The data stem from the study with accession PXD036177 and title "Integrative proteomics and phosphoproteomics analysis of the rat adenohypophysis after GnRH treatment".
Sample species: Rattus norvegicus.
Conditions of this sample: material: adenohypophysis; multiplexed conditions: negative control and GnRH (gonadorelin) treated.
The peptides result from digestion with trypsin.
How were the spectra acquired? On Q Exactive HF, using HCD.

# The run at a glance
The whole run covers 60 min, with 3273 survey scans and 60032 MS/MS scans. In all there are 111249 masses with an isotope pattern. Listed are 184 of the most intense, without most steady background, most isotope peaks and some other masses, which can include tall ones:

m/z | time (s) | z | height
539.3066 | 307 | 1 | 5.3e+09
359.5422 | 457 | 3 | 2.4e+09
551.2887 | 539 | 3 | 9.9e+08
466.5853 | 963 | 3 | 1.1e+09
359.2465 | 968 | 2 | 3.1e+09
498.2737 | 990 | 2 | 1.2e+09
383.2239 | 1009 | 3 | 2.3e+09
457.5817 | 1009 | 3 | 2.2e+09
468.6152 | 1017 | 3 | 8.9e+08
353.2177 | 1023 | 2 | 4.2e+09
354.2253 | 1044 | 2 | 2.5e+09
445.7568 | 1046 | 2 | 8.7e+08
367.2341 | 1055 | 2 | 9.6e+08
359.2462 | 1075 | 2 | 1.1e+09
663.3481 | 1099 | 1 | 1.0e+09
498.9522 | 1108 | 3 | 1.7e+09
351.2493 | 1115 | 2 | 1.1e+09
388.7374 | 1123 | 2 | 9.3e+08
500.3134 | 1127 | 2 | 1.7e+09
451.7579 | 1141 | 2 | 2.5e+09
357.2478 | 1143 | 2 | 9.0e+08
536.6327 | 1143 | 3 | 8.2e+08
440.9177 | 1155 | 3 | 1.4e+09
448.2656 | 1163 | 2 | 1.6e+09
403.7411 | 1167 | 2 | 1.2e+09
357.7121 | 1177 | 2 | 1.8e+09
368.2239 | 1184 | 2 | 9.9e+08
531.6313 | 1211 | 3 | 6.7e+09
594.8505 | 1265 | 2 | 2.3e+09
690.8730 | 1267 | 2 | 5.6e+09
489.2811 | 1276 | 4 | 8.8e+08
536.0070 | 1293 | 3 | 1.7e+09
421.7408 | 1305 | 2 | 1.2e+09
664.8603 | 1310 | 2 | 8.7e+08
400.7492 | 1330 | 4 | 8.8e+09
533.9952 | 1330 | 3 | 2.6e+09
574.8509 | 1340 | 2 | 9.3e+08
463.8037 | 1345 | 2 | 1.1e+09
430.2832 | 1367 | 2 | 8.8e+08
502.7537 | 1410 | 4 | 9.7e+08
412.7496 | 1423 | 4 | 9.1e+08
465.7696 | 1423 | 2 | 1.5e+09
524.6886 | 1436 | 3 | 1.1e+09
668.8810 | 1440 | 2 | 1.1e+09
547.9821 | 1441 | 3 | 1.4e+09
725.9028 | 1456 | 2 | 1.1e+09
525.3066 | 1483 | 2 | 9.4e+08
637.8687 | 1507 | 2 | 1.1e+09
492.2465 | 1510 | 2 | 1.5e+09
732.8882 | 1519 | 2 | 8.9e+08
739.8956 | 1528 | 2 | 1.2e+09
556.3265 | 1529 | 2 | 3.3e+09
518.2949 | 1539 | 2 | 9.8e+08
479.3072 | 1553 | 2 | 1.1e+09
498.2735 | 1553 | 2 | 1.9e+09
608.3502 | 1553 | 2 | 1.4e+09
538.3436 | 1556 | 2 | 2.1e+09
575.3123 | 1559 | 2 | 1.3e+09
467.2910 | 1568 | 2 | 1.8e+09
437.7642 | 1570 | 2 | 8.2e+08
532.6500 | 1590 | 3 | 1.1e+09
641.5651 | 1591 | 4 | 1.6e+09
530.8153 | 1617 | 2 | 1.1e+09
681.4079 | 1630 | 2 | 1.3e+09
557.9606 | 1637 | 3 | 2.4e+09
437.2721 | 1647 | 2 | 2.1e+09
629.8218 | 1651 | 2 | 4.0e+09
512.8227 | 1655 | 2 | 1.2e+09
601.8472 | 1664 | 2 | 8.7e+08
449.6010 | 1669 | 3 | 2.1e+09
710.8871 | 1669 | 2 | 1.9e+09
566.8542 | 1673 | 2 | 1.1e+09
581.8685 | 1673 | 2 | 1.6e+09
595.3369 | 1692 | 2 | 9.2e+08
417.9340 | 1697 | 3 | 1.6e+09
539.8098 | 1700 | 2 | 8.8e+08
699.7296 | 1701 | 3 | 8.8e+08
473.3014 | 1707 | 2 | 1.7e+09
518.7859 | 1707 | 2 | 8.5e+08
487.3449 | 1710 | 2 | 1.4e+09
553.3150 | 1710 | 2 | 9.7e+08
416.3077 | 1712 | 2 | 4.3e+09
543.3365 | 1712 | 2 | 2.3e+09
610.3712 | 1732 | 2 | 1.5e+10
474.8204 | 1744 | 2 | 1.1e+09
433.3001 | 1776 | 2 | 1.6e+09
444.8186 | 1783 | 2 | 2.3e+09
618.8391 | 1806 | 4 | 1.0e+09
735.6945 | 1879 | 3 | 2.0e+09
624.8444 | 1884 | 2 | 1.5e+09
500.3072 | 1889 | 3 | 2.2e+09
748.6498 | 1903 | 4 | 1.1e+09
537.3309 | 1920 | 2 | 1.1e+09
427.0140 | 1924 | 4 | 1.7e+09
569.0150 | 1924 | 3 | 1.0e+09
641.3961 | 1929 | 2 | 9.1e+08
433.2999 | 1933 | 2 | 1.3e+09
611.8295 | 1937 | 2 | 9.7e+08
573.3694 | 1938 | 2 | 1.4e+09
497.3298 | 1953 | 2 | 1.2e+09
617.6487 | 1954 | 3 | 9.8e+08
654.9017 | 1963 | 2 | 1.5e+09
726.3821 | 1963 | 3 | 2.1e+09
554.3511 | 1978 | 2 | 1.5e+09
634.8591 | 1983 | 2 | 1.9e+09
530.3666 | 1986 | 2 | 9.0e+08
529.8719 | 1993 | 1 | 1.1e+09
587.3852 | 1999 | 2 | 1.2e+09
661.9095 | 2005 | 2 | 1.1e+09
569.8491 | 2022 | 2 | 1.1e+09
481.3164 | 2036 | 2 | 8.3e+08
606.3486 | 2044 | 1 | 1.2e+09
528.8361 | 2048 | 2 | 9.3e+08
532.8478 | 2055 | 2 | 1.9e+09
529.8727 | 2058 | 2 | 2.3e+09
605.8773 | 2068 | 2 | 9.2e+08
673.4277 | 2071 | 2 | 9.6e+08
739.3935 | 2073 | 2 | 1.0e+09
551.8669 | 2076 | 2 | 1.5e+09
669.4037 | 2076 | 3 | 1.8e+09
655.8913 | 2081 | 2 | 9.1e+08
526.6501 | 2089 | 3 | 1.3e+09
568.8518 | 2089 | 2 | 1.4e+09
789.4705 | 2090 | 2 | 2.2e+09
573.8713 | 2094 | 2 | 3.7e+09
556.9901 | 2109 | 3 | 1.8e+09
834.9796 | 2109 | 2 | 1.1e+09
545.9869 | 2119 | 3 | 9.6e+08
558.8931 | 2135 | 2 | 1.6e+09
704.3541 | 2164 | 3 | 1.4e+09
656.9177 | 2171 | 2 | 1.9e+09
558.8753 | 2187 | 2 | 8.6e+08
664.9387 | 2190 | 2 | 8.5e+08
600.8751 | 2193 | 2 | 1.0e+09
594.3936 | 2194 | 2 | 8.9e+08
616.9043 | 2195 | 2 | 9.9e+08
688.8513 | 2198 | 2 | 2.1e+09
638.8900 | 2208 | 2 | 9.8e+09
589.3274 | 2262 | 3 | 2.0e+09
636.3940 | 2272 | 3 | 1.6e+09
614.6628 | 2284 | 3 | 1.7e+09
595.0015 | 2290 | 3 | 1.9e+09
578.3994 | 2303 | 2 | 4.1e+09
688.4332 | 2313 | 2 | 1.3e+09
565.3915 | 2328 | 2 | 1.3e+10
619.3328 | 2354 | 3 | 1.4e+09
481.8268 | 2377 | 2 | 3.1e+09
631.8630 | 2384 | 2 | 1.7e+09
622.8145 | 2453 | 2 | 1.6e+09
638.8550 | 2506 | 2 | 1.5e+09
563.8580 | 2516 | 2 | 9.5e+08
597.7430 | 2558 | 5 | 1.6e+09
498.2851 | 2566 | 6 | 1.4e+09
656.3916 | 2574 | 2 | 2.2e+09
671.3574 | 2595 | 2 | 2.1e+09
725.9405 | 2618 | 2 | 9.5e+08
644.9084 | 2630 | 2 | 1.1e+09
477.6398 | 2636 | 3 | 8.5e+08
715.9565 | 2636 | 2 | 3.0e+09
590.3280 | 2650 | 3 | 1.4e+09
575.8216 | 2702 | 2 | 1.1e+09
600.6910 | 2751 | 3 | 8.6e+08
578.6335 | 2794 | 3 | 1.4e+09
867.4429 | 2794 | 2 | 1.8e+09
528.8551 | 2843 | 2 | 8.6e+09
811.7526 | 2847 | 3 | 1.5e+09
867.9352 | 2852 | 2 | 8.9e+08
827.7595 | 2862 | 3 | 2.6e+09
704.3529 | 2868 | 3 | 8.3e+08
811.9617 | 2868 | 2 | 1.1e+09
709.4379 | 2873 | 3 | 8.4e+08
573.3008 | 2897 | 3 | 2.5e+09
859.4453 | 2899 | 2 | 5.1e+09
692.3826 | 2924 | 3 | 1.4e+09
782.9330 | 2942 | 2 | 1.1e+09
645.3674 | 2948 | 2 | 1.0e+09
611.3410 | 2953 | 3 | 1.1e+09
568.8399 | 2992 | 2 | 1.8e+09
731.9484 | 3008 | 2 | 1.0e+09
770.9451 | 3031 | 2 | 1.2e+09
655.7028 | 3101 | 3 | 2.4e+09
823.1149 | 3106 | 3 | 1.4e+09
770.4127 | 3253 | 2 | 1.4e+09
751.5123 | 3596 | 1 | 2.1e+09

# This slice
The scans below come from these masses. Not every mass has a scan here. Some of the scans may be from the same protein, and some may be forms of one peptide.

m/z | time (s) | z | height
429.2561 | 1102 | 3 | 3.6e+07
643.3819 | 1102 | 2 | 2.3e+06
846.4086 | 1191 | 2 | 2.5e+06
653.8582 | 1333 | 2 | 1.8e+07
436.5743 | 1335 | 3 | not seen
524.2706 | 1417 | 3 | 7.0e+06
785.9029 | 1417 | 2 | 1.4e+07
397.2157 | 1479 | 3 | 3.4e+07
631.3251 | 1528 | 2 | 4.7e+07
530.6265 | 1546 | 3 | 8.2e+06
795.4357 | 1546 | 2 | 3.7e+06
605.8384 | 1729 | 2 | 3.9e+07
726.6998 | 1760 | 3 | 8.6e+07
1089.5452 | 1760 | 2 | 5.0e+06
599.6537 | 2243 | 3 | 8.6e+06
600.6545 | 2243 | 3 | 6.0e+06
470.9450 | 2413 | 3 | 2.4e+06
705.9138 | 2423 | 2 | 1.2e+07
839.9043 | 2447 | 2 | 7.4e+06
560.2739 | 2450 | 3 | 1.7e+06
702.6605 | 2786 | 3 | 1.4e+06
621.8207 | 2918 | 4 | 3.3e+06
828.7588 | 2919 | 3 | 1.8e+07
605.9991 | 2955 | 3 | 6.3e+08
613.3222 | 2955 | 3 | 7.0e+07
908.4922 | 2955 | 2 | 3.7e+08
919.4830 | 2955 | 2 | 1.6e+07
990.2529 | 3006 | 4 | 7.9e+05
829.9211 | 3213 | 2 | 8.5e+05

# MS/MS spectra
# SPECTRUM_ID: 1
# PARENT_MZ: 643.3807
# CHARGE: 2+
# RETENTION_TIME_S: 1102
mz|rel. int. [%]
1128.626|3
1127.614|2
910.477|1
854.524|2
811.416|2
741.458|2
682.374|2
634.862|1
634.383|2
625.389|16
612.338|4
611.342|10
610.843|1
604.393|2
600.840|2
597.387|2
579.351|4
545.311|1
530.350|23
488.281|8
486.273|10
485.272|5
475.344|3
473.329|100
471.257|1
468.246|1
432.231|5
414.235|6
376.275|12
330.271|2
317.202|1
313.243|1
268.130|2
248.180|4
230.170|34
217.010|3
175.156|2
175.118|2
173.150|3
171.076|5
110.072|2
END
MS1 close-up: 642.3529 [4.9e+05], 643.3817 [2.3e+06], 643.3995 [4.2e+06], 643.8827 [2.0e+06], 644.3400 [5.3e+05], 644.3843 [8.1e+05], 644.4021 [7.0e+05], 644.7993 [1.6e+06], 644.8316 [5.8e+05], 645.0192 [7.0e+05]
Ions assigned: y1 +K(tmt) 376.275; y2 +V 475.344; y3 +E 604.393; y4 +H 741.458; y5 +L 854.524; y6++ +D 485.272; b1 +(tmt)-S 317.202; b2 +D 432.231; b3 +L 545.311; b4 +H 682.374; b5 +E 811.416; b6 +V 910.477; precursor-H2O++ 634.383; precursor-NH3++ 634.862; H immonium 110.072; tag ion 230.170
Best match: (tmt)-SDLHEVK(tmt), probability 90%
Protein: Mitochondrial Rho GTPase (Rhot1, A1L1L6)

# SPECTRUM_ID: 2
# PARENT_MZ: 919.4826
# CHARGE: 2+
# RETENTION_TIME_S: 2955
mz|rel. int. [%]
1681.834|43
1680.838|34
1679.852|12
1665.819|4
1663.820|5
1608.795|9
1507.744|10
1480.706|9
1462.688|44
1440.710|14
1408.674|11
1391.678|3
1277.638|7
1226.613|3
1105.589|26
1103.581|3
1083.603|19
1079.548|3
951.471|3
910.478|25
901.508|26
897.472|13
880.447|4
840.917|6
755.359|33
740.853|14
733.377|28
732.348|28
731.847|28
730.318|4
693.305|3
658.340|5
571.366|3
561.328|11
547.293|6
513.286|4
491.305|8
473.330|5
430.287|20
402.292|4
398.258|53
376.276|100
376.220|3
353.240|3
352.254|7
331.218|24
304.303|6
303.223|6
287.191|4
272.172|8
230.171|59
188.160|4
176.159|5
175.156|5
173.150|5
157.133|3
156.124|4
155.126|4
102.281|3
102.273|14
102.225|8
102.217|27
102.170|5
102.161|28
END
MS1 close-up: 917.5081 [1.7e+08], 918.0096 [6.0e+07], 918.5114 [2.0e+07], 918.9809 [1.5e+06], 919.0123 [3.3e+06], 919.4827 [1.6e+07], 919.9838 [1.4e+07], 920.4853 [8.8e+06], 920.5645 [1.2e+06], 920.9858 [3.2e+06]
Ions assigned: y1 +K(tmt) 376.276; y2 +D(na) 513.286; y7 1105.589; y9 +GD 1277.638; y10 +M 1408.674; y11 +V 1507.744; b1 +(tmt)-T 331.218; b2 +V 430.287; b3 +M 561.328; b5 +GD 733.377; b6 +F 880.447; b8 +AQ 1079.548; b9 +F 1226.613; b11 +VD(na) 1462.688; a1 303.223; a2 402.292; precursor-H2O++ 910.478; tag ion 230.171
Best match: (tmt)-TVMGDFAQFVDK(tmt) with a sodium ion in place of a proton (+21.982 Da) (unlocalised), probability 90%
Protein: Albumin (Alb, P02770)

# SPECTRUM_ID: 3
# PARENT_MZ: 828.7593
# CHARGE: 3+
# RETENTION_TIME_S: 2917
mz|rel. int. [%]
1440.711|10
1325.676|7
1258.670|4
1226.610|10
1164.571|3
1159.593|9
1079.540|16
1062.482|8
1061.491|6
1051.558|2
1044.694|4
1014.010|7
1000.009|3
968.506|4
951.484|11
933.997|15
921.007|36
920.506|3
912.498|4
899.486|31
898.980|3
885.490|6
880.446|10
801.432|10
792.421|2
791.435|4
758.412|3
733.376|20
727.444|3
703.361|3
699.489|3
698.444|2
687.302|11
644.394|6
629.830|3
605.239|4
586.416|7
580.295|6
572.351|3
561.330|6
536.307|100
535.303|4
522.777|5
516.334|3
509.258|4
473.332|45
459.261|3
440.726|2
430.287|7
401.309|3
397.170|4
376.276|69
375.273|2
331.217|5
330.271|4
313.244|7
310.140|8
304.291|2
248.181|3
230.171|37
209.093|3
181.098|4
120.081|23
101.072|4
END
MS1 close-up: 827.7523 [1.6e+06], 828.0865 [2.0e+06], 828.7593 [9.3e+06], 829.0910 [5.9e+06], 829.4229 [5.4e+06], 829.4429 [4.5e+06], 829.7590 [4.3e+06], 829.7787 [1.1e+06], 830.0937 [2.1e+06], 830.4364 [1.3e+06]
Against scan 2, this peptide measures about 646.31 Da heavier. Recurring here: scan 2's b1, b2, b3, b5, b6, b8, b9 and y1. Moved by the same mass: that scan's y2 to 1159.593 (y5 here).
Ions assigned: y1 +K(tmt) 376.276; y2 +C(cam) 536.307; y3 +C(triox) 687.302; y4++ +K(tmt) 522.777; y5 +D 1159.593; y5++ 580.295; y6++ +V 629.830; y7++ +F 703.361; b1 +(tmt)-T 331.217; b2 +V 430.287; b3 +M 561.330; b5 +GD 733.376; b6 +F 880.446; b7 +A 951.484; b8 +Q 1079.540; b9 +F 1226.610; b10 +V 1325.676; b11 +D 1440.711; b12++ +K(tmt) 899.486; internal K(tmt)C(triox) 509.258; Q immonium 101.072; F immonium 120.081; tag ion 230.171
Best match: (tmt)-TVMGDFAQFVDK(tmt)C(triox)C(cam)K(tmt), probability 90%
Protein: Albumin (Alb, P02770)

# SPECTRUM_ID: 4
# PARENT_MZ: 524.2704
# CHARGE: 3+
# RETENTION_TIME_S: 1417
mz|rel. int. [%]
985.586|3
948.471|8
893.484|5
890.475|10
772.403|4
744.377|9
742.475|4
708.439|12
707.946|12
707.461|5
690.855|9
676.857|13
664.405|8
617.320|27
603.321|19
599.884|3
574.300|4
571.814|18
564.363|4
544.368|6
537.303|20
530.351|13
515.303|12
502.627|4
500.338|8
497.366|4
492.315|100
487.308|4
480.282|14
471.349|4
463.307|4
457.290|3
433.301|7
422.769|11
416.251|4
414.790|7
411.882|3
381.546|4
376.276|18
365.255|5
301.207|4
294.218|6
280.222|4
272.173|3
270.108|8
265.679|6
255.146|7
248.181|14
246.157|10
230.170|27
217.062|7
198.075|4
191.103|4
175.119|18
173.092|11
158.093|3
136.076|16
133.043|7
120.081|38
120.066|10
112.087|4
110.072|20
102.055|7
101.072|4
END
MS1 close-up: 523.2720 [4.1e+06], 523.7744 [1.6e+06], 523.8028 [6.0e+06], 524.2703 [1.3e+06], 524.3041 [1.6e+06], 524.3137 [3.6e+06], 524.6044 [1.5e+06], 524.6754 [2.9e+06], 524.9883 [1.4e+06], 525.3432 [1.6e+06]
Ions assigned: y1 +T 120.066; y2 +A 191.103; b1 +(tmt)-A 301.207; b4++ +ADK(tmt) 422.769; b5++ +D 480.282; b6++ +N 537.303; b7++ +C(cam) 617.320; b8++ +F 690.855; y1-H2O 102.055; y2-H2O 173.092; F immonium 120.081; C(cam) immonium 133.043; tag ion 230.170
Best match: (tmt)-AADK(tmt)DNC(cam)FAT, probability 99%
Protein: Albumin (Alb, P02770)

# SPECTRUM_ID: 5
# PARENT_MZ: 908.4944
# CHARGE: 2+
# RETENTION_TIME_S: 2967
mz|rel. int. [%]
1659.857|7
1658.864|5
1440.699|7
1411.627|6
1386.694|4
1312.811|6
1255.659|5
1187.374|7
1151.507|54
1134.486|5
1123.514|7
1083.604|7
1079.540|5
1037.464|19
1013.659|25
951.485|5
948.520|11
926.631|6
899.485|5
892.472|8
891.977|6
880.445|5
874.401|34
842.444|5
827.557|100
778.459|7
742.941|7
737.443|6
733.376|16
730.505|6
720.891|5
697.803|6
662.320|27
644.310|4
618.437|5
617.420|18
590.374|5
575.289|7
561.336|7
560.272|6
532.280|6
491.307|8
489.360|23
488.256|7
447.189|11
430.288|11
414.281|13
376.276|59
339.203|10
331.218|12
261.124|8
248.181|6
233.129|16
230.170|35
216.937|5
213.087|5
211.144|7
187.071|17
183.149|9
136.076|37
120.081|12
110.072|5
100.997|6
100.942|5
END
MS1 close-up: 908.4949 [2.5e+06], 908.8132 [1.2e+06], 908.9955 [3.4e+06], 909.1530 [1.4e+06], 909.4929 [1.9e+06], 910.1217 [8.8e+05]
Against scan 2, the neutral mass is about 21.98 Da lighter. The peaks in common include scan 2's b1, b2, b5, b6, b8 and y1. Moved by the same mass: that scan's b11 to 1440.699, y2 to 491.307, y7 to 1083.604, y9 to 1255.659, y10 to 1386.694.
Ions assigned: y1 +K(tmt) 376.276; y2 +D 491.307; y3 +V 590.374; y4 +F 737.443; y7 +FAQ 1083.604; y9 +GD 1255.659; y10 +M 1386.694; b1 +(tmt)-T 331.218; b2 +V 430.288; b5 +MGD 733.376; b6 +F 880.445; b7 +A 951.485; b8 +Q 1079.540; b11 +FVD 1440.699; precursor-H2O++ 899.485; F immonium 120.081; tag ion 230.170
Best match: (tmt)-TVMGDFAQFVDK(tmt), probability 99%
Protein: Albumin (Alb, P02770)

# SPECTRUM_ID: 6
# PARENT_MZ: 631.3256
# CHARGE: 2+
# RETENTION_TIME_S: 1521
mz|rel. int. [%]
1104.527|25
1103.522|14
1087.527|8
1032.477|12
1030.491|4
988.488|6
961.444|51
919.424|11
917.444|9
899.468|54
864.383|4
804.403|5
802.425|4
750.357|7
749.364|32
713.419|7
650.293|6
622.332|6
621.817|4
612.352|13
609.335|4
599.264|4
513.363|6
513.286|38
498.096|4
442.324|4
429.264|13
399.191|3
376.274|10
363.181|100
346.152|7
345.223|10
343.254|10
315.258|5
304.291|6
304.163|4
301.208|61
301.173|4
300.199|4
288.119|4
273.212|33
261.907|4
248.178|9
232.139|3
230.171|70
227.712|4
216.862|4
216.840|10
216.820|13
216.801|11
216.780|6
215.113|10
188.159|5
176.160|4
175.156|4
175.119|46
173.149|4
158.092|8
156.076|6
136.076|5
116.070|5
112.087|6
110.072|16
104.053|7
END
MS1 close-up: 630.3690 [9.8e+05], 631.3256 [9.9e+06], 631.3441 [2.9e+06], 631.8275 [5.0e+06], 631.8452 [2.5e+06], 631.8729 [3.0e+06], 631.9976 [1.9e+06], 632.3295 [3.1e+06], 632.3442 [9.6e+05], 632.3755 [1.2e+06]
Ions assigned: y1 +R 175.119; y2 +G 232.139; y3 +M 363.181; y6 +TAD 650.293; y7 +V 749.364; y8 +D 864.383; y9 +P 961.444; b1 +(tmt)-A 301.208; b3 +PD 513.286; b4 +V 612.352; b7 +TAD 899.468; b9 +MG 1087.527; y1-NH3 158.092; y2-NH3 215.113; y3-NH3 346.152; a1 273.212; internal TAD 288.119; internal PDVTAD 599.264; M immonium 104.053; R-NH3 immonium 112.087; tag ion 230.171
Best match: (tmt)-APDVTADMGR, probability 99%
Protein: Alpha-mannosidase 2C1 (Man2c1, P21139)

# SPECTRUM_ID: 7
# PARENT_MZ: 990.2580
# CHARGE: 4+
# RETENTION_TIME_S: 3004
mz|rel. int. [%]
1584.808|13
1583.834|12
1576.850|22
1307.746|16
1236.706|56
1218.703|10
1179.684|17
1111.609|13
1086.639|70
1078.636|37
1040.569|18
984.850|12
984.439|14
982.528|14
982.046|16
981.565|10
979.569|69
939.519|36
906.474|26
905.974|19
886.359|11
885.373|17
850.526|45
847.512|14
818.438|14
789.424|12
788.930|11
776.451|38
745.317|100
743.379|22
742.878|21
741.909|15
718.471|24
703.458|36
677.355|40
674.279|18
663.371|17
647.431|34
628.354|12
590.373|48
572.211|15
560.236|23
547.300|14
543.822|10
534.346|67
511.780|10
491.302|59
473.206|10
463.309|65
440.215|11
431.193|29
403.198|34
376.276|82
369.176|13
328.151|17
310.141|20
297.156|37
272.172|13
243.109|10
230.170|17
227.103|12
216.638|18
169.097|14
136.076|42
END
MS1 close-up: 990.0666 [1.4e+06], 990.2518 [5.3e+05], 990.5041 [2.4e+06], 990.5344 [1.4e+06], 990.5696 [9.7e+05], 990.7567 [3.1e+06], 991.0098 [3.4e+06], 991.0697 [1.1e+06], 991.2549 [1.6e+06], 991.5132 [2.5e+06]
Ions assigned: y1 +K(tmt) 376.276; y2 +S 463.309; y3 +A 534.346; y4 +L 647.431; y5 +A 718.471; y6 +E 847.512; y9 +PAA 1086.639; y9++ 543.822; y13 1576.850; y13++ 788.930; b4 663.371; b5 +L 776.451; b6 +Y 939.519; b7 +T 1040.569; b8 +A 1111.609; b12 1583.834; internal PAQ 297.156; internal PET-H2O 310.141; internal PET 328.151; internal PAAE 369.176; internal YPAA 403.198; internal PAAEA 440.215; Y immonium 136.076; tag ion 230.170
Best match: (tmt)-SFQALYTANQMVNIC(cam)DPAQPETYPAAEALASK(tmt), probability 90%
Protein: Alpha-mannosidase 2C1 (Man2c1, P21139)

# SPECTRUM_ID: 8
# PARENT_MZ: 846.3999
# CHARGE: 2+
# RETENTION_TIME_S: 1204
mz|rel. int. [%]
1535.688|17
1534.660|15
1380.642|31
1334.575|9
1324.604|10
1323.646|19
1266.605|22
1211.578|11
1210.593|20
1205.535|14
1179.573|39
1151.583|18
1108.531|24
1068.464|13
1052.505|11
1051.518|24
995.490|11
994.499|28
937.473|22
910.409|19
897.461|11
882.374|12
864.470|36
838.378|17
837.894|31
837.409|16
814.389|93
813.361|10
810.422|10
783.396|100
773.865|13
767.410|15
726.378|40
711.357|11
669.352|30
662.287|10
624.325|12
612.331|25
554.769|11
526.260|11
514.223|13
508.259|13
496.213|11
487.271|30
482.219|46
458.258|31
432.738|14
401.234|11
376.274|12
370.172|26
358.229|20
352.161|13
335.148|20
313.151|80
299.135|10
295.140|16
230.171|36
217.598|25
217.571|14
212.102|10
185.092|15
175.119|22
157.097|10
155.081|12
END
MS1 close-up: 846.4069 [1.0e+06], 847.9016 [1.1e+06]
Ions assigned: y1 +R 175.119; y2 +C(cam) 335.148; y3 +F 482.219; y7 882.374; y9 +SV 1068.464; y10 +H 1205.535; y11 +E 1334.575; b1 +(tmt)-Q 358.229; b2 +E 487.271; b3 +H 624.325; b4 +S 711.357; b5 +V 810.422; b6 +S 897.461; b7 +P 994.499; b9 +TD 1210.593; precursor-H2O++ 837.409; precursor-NH3++ 837.894; tag ion 230.171
Best match: (tmt)-QEHSVSPTDFC(cam)R, probability 90%
Protein: Mitochondrial Rho GTPase (Rhot1, A1L1L6)

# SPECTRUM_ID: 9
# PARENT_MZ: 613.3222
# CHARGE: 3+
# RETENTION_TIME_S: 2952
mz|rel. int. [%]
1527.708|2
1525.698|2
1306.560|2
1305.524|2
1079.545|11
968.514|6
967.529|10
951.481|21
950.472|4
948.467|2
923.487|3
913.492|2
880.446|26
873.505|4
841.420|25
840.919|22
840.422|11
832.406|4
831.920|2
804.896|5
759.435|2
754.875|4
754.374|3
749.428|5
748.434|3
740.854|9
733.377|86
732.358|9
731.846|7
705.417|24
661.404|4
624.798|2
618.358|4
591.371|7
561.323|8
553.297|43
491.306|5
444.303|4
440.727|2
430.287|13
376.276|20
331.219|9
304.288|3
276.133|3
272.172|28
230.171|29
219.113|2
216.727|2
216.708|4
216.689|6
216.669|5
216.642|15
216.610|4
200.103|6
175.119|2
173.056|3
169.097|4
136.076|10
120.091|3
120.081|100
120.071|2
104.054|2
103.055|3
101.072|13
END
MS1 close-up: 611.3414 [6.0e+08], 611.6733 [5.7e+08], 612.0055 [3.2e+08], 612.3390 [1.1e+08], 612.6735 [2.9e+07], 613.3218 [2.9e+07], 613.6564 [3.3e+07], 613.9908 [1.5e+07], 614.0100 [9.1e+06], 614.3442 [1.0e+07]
Same neutral mass as scan 2, at another charge and at about the same time. Shared peaks include scan 2's b1, b2, b3, b5, b6, b8 and y1.
Ions assigned: y1 +K(tmt) 376.276; y7++ 553.297; y11++ 754.374; b1 +(tmt)-T 331.219; b2 +V 430.287; b3 +M 561.323; b5 +GD 733.377; b6 +F 880.446; b7 +A 951.481; b8 +Q 1079.545; a7 923.487; internal GD 173.056; internal AQ 200.103; internal FA 219.113; internal QF 276.133; Q immonium 101.072; M immonium 104.054; F immonium 120.081; tag ion 230.171; y11++ M+1 754.875
Best match: (tmt)-TVMGDFAQFVDK(tmt) and a sodium ion in place of a proton (+21.982 Da), position not fixed by the fragments, probability 90%
Protein: Albumin (Alb, P02770)

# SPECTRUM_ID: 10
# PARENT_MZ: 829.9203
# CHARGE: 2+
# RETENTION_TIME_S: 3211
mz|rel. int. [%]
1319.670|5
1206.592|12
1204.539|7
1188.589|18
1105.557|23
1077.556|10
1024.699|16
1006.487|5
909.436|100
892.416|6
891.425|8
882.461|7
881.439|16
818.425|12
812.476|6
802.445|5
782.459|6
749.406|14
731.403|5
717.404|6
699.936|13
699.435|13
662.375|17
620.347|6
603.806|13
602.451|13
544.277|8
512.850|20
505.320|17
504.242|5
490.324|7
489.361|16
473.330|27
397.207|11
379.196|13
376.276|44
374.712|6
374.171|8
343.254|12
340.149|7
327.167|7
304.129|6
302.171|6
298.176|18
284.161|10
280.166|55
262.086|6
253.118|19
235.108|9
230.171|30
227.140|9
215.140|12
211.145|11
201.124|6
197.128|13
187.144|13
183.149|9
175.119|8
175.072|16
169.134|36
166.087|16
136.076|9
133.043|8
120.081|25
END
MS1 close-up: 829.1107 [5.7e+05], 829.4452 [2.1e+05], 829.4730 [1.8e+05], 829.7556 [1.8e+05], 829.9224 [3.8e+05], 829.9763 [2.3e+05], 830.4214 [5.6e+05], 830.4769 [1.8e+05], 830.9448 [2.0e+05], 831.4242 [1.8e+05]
Ions assigned: y1 +F 166.087; y2 +S 253.118; y3 +S 340.149; b1 +(tmt)-L 343.254; b2 +F 490.324; b4 +GD 662.375; b5 +S 749.406; b6 +C(cam) 909.436; b7 +P 1006.487; b8 +V 1105.557; b9 +T 1206.592; y2-H2O 235.108; y8-H2O 892.416; b6-H2O 891.425; b9-H2O 1188.589; a6 881.439; a8 1077.556; internal PVT-H2O 280.166; internal TLS-H2O 284.161; internal PVT 298.176; internal TLS 302.171; F immonium 120.081; C(cam) immonium 133.043; tag ion 230.171
Best match: (tmt)-LFGDSC(cam)PVTLSSF, probability 99%
Protein: Alpha-mannosidase 2C1 (Man2c1, P21139)

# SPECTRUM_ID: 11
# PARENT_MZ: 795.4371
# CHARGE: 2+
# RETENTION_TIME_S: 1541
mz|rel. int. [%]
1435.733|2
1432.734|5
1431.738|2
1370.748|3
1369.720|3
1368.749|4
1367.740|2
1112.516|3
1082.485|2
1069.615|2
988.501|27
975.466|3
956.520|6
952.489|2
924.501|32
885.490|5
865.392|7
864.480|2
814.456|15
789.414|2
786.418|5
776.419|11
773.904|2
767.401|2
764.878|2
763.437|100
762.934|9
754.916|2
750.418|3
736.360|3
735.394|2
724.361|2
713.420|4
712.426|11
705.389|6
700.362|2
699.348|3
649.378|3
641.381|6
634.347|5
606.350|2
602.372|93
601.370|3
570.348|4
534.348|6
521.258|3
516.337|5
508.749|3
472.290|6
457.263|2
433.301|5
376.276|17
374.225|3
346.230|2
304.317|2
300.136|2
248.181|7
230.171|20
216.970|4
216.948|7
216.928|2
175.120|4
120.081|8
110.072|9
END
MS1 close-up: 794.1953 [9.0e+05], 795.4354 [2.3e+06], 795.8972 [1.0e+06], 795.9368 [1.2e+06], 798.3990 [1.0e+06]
Ions assigned: y1 +K(tmt) 376.276; y3 +PE 602.372; y5 +PD 814.456; y6 +A 885.490; y7 +A 956.520; y8 +I 1069.615; b2 +(tmt)-GS 374.225; b3 +M(ox) 521.258; b4 +I 634.347; b5 +A 705.389; b6 +A 776.419; b8 +PD 988.501; y4-NH3 700.362; b3-CH4SO 457.263; b4-CH4SO 570.348; b5-CH4SO 641.381; b6-CH4SO 712.426; b8-CH4SO 924.501; a2 346.230; a4 606.350; precursor-CH4SO++ 763.437; precursor-H2O++ 786.418; tag ion 230.171
Best match: (tmt)-GSM(ox)IAAPDPEK(tmt), probability 99%
Protein: Alpha-mannosidase 2C1 (Man2c1, P21139)

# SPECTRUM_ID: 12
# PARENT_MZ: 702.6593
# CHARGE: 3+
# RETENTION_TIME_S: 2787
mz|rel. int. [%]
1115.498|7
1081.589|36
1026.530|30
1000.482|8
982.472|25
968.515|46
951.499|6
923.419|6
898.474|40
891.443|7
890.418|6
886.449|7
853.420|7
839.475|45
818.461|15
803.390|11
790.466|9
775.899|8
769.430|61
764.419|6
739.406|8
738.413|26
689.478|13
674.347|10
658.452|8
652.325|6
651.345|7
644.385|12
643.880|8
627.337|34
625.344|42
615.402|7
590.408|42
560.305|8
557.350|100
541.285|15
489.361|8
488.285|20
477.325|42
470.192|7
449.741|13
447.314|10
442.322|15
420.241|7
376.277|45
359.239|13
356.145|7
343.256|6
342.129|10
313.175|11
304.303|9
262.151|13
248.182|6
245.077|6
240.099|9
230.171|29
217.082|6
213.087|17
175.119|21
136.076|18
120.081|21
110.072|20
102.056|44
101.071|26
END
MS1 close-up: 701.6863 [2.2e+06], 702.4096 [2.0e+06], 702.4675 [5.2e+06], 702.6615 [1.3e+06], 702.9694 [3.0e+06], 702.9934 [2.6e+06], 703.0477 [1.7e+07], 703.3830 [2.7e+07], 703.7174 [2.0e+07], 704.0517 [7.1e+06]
Ions assigned: y1 +R 175.119; y5 651.345; y8 +DFS 1000.482; y9 +D 1115.498; b3 +(tmt)-WSG 560.305; b4 +N 674.347; b5 +E 803.390; b6 +S 890.418; y8-H2O 982.472; E immonium 102.056; F immonium 120.081; tag ion 230.171
Best match: (tmt)-WSGNESTDDFSELSFR, probability 90%
Protein: Leucine rich repeats and calponin homology domain containing 4 (Sap25, A0A8I6AJ79)
Further peaks fit a co-eluting peptide: (tmt)-IVDPDEQLETLHEALR, 3+, precursor 703.05. Ions: y3 359.239; b2 442.322; y4 488.285; b3 557.350; y5 625.344; b5 769.430; y7 839.475; b6 898.474; y8 968.515; b7 1026.530

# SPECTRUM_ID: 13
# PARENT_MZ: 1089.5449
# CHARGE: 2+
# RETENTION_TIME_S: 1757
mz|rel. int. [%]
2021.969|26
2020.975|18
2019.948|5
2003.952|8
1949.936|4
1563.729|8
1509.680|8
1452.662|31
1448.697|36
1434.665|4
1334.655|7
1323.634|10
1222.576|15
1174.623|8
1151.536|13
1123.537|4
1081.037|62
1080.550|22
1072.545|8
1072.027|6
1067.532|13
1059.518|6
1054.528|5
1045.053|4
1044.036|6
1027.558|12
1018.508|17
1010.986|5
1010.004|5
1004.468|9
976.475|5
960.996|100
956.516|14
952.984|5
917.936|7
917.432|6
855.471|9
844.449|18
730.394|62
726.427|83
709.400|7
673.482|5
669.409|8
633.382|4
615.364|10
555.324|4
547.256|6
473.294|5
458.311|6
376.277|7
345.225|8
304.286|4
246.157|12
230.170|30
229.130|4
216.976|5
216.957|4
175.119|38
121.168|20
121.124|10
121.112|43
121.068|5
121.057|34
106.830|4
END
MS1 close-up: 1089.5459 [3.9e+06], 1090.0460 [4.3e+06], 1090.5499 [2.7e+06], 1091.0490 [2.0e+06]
Ions assigned: y1 +R 175.119; y2 +A 246.157; y3 +V 345.225; y4 +L 458.311; y6 +PN 669.409; y7 +G 726.427; y8 +E 855.471; y9 +T 956.516; y10 +A 1027.558; y11 +F 1174.623; y12 +C(cam) 1334.655; y13 +N 1448.697; y14 +D 1563.729; y15++ +K(tmt) 960.996; y16++ +D 1018.508; b4 615.364; b5 +D 730.394; b7 +NC(cam) 1004.468; b8 +F 1151.536; b9 +A 1222.576; b10 +T 1323.634; b11 +E 1452.662; b12 +G 1509.680; b15++ +PNL 917.432; b17 +VA 2003.952; y2-NH3 229.130; y5-NH3 555.324; y7-NH3 709.400; y16-NH3++ 1010.004; b11-H2O 1434.665; a7 976.475; a8 1123.537; precursor-H2O++ 1080.550; precursor-NH3++ 1081.037; internal DK(tmt) 473.294; tag ion 230.170; b15++ M+1 917.936
Best match: AADK(tmt)DNC(cam)FATEGPNLVAR, probability 99%
Protein: Albumin (Alb, P02770)

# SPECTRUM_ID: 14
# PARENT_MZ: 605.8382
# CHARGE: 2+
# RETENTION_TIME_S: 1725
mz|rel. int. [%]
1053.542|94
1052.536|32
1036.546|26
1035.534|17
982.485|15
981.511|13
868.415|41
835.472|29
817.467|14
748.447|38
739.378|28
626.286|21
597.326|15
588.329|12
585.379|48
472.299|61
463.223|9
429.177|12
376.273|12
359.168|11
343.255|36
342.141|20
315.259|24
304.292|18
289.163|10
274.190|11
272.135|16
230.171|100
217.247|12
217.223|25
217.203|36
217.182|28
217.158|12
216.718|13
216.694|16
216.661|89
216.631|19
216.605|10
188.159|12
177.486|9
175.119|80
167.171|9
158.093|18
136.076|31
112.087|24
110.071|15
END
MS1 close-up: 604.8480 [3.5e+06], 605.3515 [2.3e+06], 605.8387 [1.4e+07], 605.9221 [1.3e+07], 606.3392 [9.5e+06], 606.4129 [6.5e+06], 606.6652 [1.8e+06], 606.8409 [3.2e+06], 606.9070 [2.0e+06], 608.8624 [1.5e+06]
Ions assigned: y1 +R 175.119; y2 +N 289.163; y4 +SS 463.223; y5 +Y 626.286; y6 +L 739.378; y7 +E 868.415; b1 +(tmt)-L 343.255; b2 +E 472.299; b3 +L 585.379; b4 +Y 748.447; b5 +S 835.472; b7 +SN 1036.546; y1-NH3 158.093; y2-NH3 272.135; y3-NH3 359.168; b5-H2O 817.467; a1 315.259; precursor-NH3++ 597.326; R-NH3 immonium 112.087; Y immonium 136.076; tag ion 230.171
Best match: (tmt)-LELYSSNR, probability 99%
Protein: Transmembrane 9 superfamily member 4 (Tm9sf4, Q4KLL4)

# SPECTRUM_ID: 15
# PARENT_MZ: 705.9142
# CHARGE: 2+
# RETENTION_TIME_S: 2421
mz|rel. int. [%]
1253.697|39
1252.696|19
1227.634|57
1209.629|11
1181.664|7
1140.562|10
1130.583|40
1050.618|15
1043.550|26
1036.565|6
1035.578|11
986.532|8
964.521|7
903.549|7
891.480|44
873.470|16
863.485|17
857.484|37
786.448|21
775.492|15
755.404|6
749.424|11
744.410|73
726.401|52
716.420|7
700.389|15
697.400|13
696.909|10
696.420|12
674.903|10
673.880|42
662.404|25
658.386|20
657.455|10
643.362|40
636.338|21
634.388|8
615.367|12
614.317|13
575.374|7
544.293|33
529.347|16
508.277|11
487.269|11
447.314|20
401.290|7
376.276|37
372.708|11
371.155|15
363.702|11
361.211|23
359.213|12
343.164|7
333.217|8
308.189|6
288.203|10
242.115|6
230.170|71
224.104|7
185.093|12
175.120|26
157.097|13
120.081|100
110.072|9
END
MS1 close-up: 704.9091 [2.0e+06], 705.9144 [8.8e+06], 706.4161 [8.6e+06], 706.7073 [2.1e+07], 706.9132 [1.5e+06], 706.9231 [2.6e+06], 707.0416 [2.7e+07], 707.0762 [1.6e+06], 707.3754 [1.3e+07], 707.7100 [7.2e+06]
Ions assigned: y1 +K(tmt) 376.276; y2 +A 447.314; y3 +Q 575.374; y4 +S 662.404; y5 +L 775.492; y6 +Q 903.549; y7 +F 1050.618; b1 +(tmt)-M 361.211; b2 +F 508.277; b3 +Q 636.338; b4 +L 749.424; b6 +SQ 964.521; a1 333.217; precursor-H2O++ 696.909; precursor-NH3++ 697.400; F immonium 120.081; tag ion 230.170
Best match: (tmt)-MFQLSQAK(tmt), probability 99%
Protein: Alpha-mannosidase 2C1 (Man2c1, P21139)

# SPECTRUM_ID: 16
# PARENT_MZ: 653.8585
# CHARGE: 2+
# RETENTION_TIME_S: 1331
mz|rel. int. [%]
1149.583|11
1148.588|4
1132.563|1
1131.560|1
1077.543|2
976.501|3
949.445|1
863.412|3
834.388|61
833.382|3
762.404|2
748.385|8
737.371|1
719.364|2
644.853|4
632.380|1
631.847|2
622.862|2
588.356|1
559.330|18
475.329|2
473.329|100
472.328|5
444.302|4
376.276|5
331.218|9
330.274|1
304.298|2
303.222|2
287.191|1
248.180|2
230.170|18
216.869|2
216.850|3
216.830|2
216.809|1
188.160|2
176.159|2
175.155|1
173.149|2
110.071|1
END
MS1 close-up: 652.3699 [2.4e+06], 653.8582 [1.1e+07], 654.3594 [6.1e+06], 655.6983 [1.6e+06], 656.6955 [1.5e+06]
Ions assigned: y1 +K(tmt) 376.276; y2 +P 473.329; y3 +D 588.356; y4 +C(cam) 748.385; y5 +D 863.412; y6 +L 976.501; b1 +(tmt)-T 331.218; b2 +L 444.302; b3 +D 559.330; b4 +C(cam) 719.364; b5 +D 834.388; a1 303.222; precursor-H2O++ 644.853; tag ion 230.170
Best match: (tmt)-TLDC(cam)DPK(tmt), probability 99%
Protein: Glutamine synthetase (Glul, P09606)

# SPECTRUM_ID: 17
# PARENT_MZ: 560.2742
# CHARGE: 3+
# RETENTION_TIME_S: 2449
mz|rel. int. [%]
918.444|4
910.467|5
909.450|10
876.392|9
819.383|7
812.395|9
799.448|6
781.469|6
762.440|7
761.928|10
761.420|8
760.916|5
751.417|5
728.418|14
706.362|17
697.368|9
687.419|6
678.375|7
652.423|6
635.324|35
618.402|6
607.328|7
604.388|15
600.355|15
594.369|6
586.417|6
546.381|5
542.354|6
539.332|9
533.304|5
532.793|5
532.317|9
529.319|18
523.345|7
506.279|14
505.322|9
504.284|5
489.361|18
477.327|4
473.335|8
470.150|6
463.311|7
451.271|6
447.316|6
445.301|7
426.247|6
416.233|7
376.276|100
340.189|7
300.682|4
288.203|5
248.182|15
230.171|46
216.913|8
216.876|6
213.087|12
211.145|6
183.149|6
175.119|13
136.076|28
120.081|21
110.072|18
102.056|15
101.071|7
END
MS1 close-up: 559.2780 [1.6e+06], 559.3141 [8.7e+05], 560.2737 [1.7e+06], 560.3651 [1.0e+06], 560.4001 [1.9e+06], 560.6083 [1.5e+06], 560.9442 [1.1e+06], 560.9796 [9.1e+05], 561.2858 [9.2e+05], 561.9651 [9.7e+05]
Ions assigned: y1 +R 175.119; y2 +L 288.203; y3 +Y 451.271; y6 +DYM(ox) 876.392; b2 +(tmt)-FE 506.279; b3 +E 635.324; b4 +A 706.362; b6 +PD 918.444; y5-CH4SO 697.368; y6-CH4SO 812.395; y7-CH4SO 909.450; a3 607.328; E immonium 102.056; F immonium 120.081; Y immonium 136.076; tag ion 230.171
Best match: (tmt)-FEEAPDYM(ox)YLR, probability 99%
Protein: Casein kinase I isoform alpha (Csnk1a1, P97633)

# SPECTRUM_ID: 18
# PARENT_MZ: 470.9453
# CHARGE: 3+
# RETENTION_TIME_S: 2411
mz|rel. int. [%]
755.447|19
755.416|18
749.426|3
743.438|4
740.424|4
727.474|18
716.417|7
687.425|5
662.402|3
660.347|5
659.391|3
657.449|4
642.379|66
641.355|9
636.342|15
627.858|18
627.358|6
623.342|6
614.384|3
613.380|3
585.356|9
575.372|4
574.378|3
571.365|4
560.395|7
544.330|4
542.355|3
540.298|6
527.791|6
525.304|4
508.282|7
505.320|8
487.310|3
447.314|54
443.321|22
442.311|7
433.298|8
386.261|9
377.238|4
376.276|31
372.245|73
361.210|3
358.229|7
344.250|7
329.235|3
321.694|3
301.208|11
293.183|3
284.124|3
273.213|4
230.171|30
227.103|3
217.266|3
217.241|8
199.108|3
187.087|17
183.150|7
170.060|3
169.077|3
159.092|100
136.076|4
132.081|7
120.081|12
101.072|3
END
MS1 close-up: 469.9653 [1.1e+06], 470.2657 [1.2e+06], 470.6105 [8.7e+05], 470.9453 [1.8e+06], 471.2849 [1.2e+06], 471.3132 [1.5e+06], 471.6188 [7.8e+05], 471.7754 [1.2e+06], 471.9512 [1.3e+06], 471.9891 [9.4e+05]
Same neutral mass as scan 15, at another charge and at about the same time. The peaks in common include that scan's b1, b2, b3, b4, y1, y2, y3 and y4.
Ions assigned: y1 +K(tmt) 376.276; y2 +A 447.314; y3 +Q 575.372; y4 +S 662.402; b1 +(tmt)-M 361.210; b2 +F 508.282; b3 +Q 636.342; b4 +L 749.426; Q immonium 101.072; F immonium 120.081; tag ion 230.171
Best match: (tmt)-MFQLSQAK(tmt), probability 99%
Protein: Alpha-mannosidase 2C1 (Man2c1, P21139)

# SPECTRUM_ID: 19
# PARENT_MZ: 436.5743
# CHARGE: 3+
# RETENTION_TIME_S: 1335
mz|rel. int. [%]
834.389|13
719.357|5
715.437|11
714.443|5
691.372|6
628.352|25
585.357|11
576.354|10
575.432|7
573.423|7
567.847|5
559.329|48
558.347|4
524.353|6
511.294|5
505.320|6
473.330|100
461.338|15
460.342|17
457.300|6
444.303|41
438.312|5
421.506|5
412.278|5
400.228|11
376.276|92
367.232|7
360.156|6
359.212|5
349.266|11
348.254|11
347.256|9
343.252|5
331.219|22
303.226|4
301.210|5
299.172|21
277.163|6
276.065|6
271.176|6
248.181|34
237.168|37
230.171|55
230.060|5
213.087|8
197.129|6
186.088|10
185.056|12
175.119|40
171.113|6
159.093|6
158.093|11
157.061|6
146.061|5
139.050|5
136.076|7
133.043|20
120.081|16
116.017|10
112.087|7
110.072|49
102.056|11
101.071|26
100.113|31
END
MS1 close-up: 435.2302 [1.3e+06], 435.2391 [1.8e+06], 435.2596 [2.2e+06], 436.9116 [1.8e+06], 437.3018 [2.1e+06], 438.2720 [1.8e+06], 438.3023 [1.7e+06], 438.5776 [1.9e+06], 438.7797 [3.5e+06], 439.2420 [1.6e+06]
Ions assigned: y1 +K(tmt) 376.276; y2 +P 473.330; y2++ 237.168; b1 +(tmt)-T 331.219; b2 +L 444.303; b3 +D 559.329; b4 +C(cam) 719.357; b5 +D 834.389; a1 303.226; C(cam) immonium 133.043; tag ion 230.171
Best match: (tmt)-TLDC(cam)DPK(tmt) with an M+1 precursor, probability 99%
Protein: Glutamine synthetase (Glul, P09606)

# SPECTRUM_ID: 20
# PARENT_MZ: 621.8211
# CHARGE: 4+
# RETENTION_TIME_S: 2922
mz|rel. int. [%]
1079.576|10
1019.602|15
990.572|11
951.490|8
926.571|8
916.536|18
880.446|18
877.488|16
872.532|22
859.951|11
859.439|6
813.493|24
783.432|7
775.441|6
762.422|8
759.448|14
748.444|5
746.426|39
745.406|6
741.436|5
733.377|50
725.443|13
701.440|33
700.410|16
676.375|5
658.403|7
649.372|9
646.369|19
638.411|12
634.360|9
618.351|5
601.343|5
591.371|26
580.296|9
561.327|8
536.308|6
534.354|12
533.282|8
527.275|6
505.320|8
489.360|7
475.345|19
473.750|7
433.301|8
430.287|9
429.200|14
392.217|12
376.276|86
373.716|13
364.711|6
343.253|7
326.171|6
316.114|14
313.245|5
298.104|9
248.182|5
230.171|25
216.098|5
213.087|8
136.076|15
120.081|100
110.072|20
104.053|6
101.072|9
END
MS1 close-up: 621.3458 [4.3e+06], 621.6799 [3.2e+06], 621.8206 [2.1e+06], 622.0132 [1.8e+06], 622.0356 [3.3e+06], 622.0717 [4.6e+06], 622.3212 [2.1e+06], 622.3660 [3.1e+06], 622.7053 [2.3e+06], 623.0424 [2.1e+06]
The same neutral mass as scan 3, at another charge and at about the same time. The peaks in common include that scan's b2, b3, b5, b6, b7, y1, y2 and y5++.
Ions assigned: y1 +K(tmt) 376.276; y2 +C(cam) 536.308; y5++ +DK(tmt)C(triox) 580.296; b2 +(tmt)-TV 430.287; b3 +M 561.327; b4 +G 618.351; b5 +D 733.377; b6 +F 880.446; b7 +A 951.490; Q immonium 101.072; M immonium 104.053; F immonium 120.081; tag ion 230.171
Best match: (tmt)-TVMGDFAQFVDK(tmt)C(triox)C(cam)K(tmt), probability 85%
Protein: Albumin (Alb, P02770)

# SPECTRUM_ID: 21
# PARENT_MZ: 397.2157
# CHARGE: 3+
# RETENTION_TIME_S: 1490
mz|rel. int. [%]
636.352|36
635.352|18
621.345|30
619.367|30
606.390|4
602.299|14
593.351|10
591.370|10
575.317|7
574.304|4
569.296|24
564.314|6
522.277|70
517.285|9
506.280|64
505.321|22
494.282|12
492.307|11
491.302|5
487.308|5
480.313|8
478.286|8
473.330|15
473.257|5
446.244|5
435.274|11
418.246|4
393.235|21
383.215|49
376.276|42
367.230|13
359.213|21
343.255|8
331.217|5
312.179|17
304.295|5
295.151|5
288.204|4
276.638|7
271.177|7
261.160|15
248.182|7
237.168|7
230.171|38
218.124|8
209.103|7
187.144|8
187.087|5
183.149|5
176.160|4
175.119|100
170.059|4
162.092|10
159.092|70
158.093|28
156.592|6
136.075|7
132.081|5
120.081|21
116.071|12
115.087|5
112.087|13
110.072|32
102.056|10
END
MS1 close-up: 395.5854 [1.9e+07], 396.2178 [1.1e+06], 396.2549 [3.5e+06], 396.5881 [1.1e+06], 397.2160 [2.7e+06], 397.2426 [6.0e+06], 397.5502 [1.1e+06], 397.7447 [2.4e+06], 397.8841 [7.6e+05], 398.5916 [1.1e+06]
Ions assigned: y1 +R 175.119; y2 +H 312.179; y2++ 156.592; y3 +A 383.215; y4 +W 569.296; b1 +(tmt)-Y 393.235; b2 +E 522.277; b3 +V 621.345; y1-NH3 158.093; y2-NH3 295.151; y4-NH3++ 276.638; a2 494.282; a3 593.351; internal AH 209.103; E immonium 102.056; H immonium 110.072; R-NH3 immonium 112.087; Y immonium 136.075; W immonium 159.092; tag ion 230.171
Best match: (tmt)-YEVWAHR, probability 99%
Protein: Alpha-mannosidase 2C1 (Man2c1, P21139)

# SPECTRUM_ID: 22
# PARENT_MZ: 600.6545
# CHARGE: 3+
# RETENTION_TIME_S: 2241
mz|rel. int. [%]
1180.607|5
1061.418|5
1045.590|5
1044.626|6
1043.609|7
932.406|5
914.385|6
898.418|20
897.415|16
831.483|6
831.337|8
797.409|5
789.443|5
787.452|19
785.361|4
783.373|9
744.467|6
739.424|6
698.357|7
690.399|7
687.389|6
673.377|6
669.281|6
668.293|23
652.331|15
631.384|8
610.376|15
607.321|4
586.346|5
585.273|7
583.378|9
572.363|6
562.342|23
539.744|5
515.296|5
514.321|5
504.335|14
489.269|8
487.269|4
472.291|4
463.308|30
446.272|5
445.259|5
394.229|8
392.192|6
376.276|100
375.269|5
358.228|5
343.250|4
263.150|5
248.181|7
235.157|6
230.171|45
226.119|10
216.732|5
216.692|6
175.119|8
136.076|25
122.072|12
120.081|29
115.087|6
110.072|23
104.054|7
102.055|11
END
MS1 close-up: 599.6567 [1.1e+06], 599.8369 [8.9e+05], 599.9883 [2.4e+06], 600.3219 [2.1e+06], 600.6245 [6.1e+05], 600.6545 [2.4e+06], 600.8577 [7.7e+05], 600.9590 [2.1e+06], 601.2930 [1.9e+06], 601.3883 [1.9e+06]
Ions assigned: y1 +K(tmt) 376.276; y3 +GE 562.342; y4 +Q 690.399; y5 +P 787.452; y5++ 394.229; b1 +(tmt)-Q 358.228; b2 +M 489.269; b3 +Y 652.331; b4 +M 783.373; b5 +N 897.415; y4-NH3 673.377; E immonium 102.055; M immonium 104.054; Y immonium 136.076; tag ion 230.171; b5 M+1 898.418
Best match: (tmt)-QMYMNLPQGEK(tmt) with an M+3 precursor, probability 90%
Protein: Glutamine synthetase (Glul, P09606)

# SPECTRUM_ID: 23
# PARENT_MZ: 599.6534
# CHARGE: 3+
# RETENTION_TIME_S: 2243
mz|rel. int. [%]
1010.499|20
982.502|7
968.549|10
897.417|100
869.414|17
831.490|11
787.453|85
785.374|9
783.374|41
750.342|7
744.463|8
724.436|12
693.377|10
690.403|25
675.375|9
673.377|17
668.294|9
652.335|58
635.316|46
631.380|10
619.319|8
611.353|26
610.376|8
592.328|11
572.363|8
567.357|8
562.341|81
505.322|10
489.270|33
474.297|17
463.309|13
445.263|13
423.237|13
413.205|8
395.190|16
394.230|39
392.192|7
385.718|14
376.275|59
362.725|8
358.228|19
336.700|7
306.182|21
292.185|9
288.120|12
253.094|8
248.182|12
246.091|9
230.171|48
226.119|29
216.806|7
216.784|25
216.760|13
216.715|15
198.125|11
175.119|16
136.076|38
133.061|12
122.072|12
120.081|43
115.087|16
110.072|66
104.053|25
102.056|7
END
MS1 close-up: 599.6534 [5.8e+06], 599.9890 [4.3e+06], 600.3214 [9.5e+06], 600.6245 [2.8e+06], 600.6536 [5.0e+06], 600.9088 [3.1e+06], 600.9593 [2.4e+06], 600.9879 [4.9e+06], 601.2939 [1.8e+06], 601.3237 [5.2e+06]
Ions assigned: y1 +K(tmt) 376.275; y2 +E 505.322; y3 +G 562.341; y4 +Q 690.403; y5 +P 787.453; y5++ 394.230; b1 +(tmt)-Q 358.228; b2 +M 489.270; b3 +Y 652.335; b4 +M 783.374; b5 +N 897.417; b6 +L 1010.499; y4-NH3 673.377; y4-H2O++ 336.700; y5-NH3++ 385.718; a6 982.502; internal PQ-CO 198.125; internal PQ 226.119; internal MN 246.091; E immonium 102.056; M immonium 104.053; Y immonium 136.076; tag ion 230.171
Best match: (tmt)-QMYMNLPQGEK(tmt), probability 99%
Protein: Glutamine synthetase (Glul, P09606)

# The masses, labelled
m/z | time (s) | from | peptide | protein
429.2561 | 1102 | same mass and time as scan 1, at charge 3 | (tmt)-SDLHEVK(tmt) | Rhot1
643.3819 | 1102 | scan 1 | (tmt)-SDLHEVK(tmt) | Rhot1
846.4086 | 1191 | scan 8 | (tmt)-QEHSVSPTDFC(cam)R | Rhot1
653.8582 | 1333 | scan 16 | (tmt)-TLDC(cam)DPK(tmt) | Glul
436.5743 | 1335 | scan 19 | (tmt)-TLDC(cam)DPK(tmt) with an M+1 precursor | Glul
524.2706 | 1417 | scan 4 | (tmt)-AADK(tmt)DNC(cam)FAT | Alb
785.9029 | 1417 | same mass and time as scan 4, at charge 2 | (tmt)-AADK(tmt)DNC(cam)FAT | Alb
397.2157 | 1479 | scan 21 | (tmt)-YEVWAHR | Man2c1
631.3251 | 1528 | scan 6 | (tmt)-APDVTADMGR | Man2c1
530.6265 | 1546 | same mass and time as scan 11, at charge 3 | (tmt)-GSM(ox)IAAPDPEK(tmt) | Man2c1
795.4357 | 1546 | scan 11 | (tmt)-GSM(ox)IAAPDPEK(tmt) | Man2c1
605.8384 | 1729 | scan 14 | (tmt)-LELYSSNR | Tm9sf4
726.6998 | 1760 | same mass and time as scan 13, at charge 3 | AADK(tmt)DNC(cam)FATEGPNLVAR | Alb
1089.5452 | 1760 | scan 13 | AADK(tmt)DNC(cam)FATEGPNLVAR | Alb
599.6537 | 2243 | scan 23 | (tmt)-QMYMNLPQGEK(tmt) | Glul
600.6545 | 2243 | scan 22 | (tmt)-QMYMNLPQGEK(tmt) with an M+3 precursor | Glul
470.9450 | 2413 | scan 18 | (tmt)-MFQLSQAK(tmt) | Man2c1
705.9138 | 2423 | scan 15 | (tmt)-MFQLSQAK(tmt) | Man2c1
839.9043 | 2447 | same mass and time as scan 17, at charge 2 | (tmt)-FEEAPDYM(ox)YLR | Csnk1a1
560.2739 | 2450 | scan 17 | (tmt)-FEEAPDYM(ox)YLR | Csnk1a1
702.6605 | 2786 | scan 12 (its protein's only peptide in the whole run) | (tmt)-WSGNESTDDFSELSFR | Sap25 (rests on one peptide)
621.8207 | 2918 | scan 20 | (tmt)-TVMGDFAQFVDK(tmt)C(triox)C(cam)K(tmt) | Alb
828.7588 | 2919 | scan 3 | (tmt)-TVMGDFAQFVDK(tmt)C(triox)C(cam)K(tmt) | Alb
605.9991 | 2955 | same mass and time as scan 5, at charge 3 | (tmt)-TVMGDFAQFVDK(tmt) | Alb
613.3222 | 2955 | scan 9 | (tmt)-TVMGDFAQFVDK(tmt), carrying a sodium ion in place of a proton (+21.982 Da) at an undetermined site | Alb
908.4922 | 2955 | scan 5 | (tmt)-TVMGDFAQFVDK(tmt) | Alb
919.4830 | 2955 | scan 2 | (tmt)-TVMGDFAQFVDK(tmt) with a sodium ion in place of a proton (+21.982 Da) (unlocalised) | Alb
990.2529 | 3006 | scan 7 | (tmt)-SFQALYTANQMVNIC(cam)DPAQPETYPAAEALASK(tmt) | Man2c1
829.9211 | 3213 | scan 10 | (tmt)-LFGDSC(cam)PVTLSSF | Man2c1

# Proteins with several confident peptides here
- Scans 1 and 8: 2 peptides of Mitochondrial Rho GTPase (Rhot1, A1L1L6). These scans cover residues 542-560 of its 631 residues.
- Scans 2, 3, 4, 5, 9, 13 and 20: 4 peptides of Albumin (Alb, P02770). These scans cover residues 570-602 of its 608 residues.
- Scans 6, 7, 10, 11, 15, 18 and 21: 6 peptides of Alpha-mannosidase 2C1 (Man2c1, P21139). These scans cover residues 35-47, 158-176, 208-239, 848-854 and 892-901 of its 1040 residues.
- Scans 16, 19, 22 and 23: 2 peptides of Glutamine synthetase (Glul, P09606). These scans cover residues 15-25 and 46-52 of its 373 residues.